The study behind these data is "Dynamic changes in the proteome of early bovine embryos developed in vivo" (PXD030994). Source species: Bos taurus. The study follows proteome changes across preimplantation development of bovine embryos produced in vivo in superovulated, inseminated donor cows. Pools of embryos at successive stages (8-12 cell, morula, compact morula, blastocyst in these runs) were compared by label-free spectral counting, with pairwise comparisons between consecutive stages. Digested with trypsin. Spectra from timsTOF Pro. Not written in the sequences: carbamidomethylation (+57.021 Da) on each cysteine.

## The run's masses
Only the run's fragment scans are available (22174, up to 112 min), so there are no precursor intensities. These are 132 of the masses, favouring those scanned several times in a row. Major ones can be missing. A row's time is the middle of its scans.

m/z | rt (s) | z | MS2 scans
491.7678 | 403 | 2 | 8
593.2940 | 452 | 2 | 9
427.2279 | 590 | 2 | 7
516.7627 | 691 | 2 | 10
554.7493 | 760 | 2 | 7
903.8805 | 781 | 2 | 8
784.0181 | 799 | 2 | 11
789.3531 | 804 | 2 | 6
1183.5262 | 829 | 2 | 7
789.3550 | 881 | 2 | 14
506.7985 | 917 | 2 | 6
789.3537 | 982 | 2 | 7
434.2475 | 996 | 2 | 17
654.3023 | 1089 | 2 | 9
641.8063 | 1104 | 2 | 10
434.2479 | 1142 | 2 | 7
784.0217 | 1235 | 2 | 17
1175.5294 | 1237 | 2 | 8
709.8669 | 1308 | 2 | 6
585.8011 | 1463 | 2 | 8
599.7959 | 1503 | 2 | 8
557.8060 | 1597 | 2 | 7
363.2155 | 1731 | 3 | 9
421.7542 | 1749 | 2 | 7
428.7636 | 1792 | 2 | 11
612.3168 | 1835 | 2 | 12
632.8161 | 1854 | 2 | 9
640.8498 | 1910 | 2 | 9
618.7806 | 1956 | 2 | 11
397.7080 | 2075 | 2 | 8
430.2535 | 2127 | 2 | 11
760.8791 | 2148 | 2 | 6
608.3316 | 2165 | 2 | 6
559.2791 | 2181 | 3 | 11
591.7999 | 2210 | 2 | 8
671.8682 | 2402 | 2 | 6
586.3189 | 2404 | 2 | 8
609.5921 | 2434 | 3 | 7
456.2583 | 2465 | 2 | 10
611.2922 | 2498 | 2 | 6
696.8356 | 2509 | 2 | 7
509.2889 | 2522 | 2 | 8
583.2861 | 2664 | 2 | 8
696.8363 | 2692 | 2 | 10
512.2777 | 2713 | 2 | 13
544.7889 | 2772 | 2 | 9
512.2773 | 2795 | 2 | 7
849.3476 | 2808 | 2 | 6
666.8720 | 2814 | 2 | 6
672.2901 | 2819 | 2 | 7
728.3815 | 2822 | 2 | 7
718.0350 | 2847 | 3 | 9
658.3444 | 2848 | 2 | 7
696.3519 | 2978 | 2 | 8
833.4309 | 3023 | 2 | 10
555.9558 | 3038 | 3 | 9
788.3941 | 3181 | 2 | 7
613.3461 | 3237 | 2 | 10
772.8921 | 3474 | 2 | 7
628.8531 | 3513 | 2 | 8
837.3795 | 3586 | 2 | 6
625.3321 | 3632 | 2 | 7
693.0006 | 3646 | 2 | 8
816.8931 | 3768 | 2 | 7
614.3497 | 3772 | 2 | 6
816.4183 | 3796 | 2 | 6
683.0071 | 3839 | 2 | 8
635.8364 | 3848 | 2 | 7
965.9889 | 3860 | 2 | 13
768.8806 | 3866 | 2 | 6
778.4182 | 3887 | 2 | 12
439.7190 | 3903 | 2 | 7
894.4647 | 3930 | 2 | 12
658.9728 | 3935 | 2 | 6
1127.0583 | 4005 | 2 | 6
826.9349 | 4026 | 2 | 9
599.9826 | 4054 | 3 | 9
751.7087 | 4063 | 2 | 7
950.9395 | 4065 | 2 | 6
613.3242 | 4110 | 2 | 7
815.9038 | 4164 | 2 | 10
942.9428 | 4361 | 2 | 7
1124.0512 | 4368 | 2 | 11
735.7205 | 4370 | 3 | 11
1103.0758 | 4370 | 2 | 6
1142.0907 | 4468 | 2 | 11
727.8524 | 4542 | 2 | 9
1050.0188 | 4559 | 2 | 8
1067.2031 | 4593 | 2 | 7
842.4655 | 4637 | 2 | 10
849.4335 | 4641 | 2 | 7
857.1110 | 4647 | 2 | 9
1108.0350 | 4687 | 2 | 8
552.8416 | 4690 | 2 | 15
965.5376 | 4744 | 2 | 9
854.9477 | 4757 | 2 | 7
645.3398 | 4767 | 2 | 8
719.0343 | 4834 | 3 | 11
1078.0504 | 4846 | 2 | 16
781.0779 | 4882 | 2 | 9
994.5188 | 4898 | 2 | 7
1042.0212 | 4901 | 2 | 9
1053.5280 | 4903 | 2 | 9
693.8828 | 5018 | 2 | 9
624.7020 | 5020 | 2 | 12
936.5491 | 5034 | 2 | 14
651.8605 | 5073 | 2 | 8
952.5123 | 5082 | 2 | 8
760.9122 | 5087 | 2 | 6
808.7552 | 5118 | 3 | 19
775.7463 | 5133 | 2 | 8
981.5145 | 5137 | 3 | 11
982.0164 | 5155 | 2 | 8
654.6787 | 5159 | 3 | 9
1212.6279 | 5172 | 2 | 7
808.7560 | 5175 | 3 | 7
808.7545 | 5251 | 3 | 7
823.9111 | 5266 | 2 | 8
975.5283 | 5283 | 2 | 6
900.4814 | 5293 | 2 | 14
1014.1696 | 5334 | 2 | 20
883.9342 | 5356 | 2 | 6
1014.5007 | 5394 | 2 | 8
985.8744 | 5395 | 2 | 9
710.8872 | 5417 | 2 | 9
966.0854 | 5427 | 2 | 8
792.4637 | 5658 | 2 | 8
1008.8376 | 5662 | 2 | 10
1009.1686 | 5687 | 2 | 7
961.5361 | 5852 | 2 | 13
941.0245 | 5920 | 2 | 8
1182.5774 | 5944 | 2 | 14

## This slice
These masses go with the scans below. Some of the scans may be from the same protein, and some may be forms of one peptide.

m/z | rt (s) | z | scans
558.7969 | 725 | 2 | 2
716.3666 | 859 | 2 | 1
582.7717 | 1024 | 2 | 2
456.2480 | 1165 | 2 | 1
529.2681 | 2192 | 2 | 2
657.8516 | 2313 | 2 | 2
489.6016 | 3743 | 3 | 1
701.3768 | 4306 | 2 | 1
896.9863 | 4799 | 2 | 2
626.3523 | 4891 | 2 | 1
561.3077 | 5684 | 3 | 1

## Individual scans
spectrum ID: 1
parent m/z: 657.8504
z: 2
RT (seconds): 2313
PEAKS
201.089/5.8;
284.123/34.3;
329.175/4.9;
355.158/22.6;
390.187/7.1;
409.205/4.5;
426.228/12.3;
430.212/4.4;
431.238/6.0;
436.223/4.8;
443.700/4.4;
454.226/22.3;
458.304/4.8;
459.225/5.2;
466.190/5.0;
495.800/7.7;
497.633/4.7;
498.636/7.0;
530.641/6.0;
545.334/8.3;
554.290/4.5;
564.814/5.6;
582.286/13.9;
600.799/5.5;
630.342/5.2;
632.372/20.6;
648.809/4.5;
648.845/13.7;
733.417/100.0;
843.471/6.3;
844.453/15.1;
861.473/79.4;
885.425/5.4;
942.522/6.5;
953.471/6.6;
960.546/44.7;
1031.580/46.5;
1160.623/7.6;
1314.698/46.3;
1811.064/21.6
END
Best match: GPEAVQTSSLGLR, probability 0.99
Annotated peaks:
458.304: y4
545.334: y5
632.372: y6
733.417: y7
861.473: y8
431.238: y8++
960.546: y9
1031.580: y10
1160.623: y11
284.123: b3
355.158: b4
454.226: b5
582.286: b6
843.471: y8-H2O
844.453: y8-NH3
942.522: y9-H2O
436.223: b5-H2O
554.290: a6
648.845: p-H2O++
1314.698: p

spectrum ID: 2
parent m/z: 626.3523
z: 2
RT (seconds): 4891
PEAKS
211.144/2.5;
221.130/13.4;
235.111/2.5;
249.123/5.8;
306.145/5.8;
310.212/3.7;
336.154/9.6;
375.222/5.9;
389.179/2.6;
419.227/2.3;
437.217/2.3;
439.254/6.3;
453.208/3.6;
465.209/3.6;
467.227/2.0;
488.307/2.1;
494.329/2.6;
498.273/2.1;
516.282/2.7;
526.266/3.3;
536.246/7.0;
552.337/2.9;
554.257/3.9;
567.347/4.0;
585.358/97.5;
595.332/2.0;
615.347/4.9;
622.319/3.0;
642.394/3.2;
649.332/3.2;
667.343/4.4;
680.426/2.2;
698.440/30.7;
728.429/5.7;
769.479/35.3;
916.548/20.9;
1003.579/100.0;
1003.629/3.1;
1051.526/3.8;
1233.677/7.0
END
Best match: TFSFAIPLVEK, probability 0.99
Annotated peaks:
375.222: y3
488.307: y4
585.358: y5
698.440: y6
769.479: y7
916.548: y8
1003.579: y9
249.123: b2
336.154: b3
554.257: b5
667.343: b6
567.347: y5-H2O
680.426: y6-H2O
465.209: b4-H2O
536.246: b5-H2O
649.332: b6-H2O
221.130: a2
526.266: a5
211.144: IP internal
306.145: SFA internal
310.212: PLV internal
419.227: SFAI internal
439.254: PLVE internal
453.208: FSFA internal

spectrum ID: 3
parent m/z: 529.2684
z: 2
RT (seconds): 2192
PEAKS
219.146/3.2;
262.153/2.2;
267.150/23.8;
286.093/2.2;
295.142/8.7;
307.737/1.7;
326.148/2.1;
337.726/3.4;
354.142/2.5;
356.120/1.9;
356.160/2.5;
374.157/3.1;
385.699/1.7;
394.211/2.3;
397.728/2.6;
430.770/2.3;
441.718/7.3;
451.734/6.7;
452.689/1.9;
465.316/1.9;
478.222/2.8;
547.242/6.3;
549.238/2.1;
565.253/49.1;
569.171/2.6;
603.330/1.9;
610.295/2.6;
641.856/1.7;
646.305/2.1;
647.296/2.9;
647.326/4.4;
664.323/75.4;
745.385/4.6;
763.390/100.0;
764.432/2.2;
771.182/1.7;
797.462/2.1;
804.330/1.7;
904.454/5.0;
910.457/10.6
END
Best match: FFVVSSESR, probability 0.99
Annotated peaks:
262.153: y2
478.222: y4
565.253: y5
664.323: y6
763.390: y7
910.457: y8
295.142: b2
394.211: b3
547.242: y5-H2O
646.305: y6-H2O
647.296: y6-NH3
745.385: y7-H2O
267.150: a2

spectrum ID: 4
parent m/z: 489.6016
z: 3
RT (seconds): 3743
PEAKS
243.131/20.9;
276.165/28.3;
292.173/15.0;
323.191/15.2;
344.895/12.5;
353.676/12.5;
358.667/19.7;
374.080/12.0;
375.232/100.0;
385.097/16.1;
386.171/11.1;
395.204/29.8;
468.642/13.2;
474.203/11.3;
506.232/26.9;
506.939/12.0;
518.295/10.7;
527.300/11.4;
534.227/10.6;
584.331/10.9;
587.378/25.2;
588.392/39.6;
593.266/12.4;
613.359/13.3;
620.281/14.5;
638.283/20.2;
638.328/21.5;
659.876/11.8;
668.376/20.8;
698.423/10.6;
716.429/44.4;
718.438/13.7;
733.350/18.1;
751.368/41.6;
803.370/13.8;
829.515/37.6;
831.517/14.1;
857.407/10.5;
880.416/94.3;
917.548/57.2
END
Best match: DQGIHSLEVLVTR, probability 0.99
Annotated peaks:
276.165: y2
375.232: y3
587.378: y5
716.429: y6
829.515: y7
527.300: y9++
638.283: b6
751.368: b7
880.416: b8
698.423: y6-H2O
518.295: y9-H2O++
534.227: b5-NH3
620.281: b6-H2O
733.350: b7-H2O
638.328: b12-NH3++
243.131: LE internal
395.204: GIHS internal

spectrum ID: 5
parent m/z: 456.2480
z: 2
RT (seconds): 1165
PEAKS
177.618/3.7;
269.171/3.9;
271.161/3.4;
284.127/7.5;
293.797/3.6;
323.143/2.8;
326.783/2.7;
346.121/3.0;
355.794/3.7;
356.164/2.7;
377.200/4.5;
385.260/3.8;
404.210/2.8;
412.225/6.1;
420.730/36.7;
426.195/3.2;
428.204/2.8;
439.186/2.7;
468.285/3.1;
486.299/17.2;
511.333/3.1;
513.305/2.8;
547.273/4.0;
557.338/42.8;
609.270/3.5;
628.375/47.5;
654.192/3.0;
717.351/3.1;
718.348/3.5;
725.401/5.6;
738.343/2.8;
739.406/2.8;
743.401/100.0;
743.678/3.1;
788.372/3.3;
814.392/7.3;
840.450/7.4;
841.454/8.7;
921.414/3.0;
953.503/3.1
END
Best match: APDAATLPR, probability 0.99
Annotated peaks:
385.260: y3
486.299: y4
557.338: y5
628.375: y6
743.401: y7
840.450: y8
420.730: y8++
284.127: b3
426.195: b5
468.285: y4-H2O
725.401: y7-H2O
412.225: y8-NH3++

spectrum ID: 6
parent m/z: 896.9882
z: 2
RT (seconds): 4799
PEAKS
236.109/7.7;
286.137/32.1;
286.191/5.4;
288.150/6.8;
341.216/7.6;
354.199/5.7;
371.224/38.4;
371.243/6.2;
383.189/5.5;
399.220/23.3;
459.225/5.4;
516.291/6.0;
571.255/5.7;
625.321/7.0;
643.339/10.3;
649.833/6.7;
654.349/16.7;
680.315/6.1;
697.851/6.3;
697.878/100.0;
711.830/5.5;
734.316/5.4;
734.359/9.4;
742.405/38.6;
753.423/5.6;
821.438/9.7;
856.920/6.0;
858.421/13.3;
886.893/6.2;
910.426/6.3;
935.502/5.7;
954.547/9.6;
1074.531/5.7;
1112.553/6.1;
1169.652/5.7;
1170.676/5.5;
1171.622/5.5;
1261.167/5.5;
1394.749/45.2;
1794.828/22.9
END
Best match: GLDIPEVDLVVQSSPPK, probability 0.90
Annotated peaks:
341.216: y3
643.339: y6
742.405: y7
954.547: y9
1394.749: y13
697.878: y13++
286.137: b3
399.220: b4
625.321: b6
371.224: a4

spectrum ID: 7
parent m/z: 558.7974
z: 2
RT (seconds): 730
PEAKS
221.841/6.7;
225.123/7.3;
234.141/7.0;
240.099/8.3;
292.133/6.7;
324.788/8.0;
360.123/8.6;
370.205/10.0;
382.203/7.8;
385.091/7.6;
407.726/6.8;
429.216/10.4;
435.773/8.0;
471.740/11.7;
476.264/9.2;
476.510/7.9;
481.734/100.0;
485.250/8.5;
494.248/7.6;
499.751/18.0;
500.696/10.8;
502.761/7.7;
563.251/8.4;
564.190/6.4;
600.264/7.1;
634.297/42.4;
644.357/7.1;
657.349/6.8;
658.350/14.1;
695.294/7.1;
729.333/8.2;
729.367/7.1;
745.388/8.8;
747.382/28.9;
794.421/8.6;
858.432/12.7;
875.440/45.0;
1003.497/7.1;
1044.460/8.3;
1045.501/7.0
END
Best match: LQQLEEQTK, probability 0.99
Annotated peaks:
634.297: y5
747.382: y6
875.440: y7
1003.497: y8
370.205: b3
729.367: y6-H2O
429.216: y7-H2O++
225.123: b2-NH3

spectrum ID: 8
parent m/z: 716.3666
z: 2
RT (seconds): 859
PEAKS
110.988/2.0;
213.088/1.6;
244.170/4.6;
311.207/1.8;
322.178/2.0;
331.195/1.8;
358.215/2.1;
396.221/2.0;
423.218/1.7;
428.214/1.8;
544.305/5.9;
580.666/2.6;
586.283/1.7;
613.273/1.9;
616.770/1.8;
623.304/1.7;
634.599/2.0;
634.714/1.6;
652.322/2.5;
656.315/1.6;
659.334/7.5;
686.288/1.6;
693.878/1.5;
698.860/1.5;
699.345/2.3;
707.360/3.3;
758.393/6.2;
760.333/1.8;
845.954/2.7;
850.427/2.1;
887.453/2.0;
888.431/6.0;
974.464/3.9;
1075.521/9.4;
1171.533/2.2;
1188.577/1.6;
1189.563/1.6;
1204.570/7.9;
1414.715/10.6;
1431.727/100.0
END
Best match: KVETSEVDVNSPK, probability 0.99
Annotated peaks:
244.170: y2
331.195: y3
544.305: y5
659.334: y6
758.393: y7
887.453: y8
974.464: y9
1075.521: y10
1204.570: y11
652.322: y12++
888.431: b8
1188.577: b11
428.214: y4-NH3
656.315: b6-H2O
1171.533: b11-NH3
586.283: b11-NH3++
707.360: p-H2O++
1431.727: p

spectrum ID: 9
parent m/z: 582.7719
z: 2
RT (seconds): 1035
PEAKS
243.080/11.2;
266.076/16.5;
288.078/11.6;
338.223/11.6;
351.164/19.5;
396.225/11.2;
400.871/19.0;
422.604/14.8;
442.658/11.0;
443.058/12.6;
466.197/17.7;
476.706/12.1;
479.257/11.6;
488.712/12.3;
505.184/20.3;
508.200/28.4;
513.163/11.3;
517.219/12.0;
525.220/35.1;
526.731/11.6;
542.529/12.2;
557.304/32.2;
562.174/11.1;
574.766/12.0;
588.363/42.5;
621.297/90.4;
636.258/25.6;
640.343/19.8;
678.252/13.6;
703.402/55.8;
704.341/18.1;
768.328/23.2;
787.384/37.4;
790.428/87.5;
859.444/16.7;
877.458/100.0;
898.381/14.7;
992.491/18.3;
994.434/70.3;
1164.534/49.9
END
Best match: DGDSSDSQIIK, probability 0.99
Annotated peaks:
588.363: y5
703.402: y6
790.428: y7
877.458: y8
992.491: y9
288.078: b3
859.444: y8-H2O
1164.534: p

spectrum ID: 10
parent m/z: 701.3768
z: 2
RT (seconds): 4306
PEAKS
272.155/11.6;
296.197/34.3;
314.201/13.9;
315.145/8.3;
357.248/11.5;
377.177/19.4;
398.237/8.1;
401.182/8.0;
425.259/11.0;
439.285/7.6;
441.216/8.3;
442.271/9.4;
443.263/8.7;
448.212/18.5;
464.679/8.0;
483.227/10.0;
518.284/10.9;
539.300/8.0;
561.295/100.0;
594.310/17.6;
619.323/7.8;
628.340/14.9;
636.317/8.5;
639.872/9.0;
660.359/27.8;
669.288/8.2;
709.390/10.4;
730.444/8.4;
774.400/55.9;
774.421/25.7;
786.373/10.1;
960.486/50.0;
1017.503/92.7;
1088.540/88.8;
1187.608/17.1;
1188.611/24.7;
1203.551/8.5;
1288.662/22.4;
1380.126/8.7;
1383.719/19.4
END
Best match: ITVAGWNVLADSR, probability 0.99
Annotated peaks:
377.177: y3
448.212: y4
561.295: y5
660.359: y6
774.400: y7
960.486: y8
1017.503: y9
1088.540: y10
1187.608: y11
594.310: y11++
1288.662: y12
314.201: b3
442.271: b5
628.340: b6
636.317: y12-NH3++
296.197: b3-H2O
315.145: AGW internal
398.237: NVLA internal
1188.611: y11 isotope

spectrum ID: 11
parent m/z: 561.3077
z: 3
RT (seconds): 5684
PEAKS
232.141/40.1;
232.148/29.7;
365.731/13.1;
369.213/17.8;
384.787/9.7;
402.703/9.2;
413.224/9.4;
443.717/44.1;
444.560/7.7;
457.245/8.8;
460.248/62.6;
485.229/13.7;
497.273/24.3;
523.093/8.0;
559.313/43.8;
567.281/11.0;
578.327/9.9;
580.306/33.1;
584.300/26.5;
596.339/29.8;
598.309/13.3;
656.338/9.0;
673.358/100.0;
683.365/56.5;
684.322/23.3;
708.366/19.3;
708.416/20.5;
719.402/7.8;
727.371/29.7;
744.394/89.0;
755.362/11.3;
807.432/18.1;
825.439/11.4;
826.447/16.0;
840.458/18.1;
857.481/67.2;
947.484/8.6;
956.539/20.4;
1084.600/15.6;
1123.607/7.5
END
Best match: AASPSALQVLANVLDGR, probability 0.99
Annotated peaks:
232.141: y2
460.248: y4
559.313: y5
673.358: y6
744.394: y7
857.481: y8
956.539: y9
1084.600: y10
485.229: b6
598.309: b7
825.439: b9
1123.607: b12
656.338: y6-NH3
727.371: y7-NH3
840.458: y8-NH3
580.306: b7-H2O
708.366: b8-H2O
807.432: b9-H2O
369.213: PSAL internal
596.339: PSALQV internal

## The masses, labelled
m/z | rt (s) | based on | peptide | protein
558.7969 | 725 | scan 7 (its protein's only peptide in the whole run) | LQQLEEQTK | BIN3 (rests on one peptide)
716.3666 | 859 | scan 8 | KVETSEVDVNSPK | DDX21
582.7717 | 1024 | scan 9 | DGDSSDSQIIK | PAMR1
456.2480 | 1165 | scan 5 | APDAATLPR | NCSTN
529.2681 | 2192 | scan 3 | FFVVSSESR | BSG
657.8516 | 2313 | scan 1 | GPEAVQTSSLGLR | PALM3
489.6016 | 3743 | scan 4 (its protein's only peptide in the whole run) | DQGIHSLEVLVTR | CLPB (rests on one peptide)
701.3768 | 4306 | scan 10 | ITVAGWNVLADSR | PAMR1
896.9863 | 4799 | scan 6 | GLDIPEVDLVVQSSPPK | DDX21
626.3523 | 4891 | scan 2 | TFSFAIPLVEK | DDX21
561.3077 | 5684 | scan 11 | AASPSALQVLANVLDGR | RARRES1

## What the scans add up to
- Scans 2, 6 and 8: 3 peptides of Nucleolar RNA helicase 2 (DDX21, A4FV23). These scans cover residues 62-74, 238-248 and 501-517 of its 784 residues.
- Scans 9 and 10: 2 peptides of Inactive serine protease PAMR1 (PAMR1, Q5E9P5). These scans cover residues 186-196 and 596-608 of its 720 residues.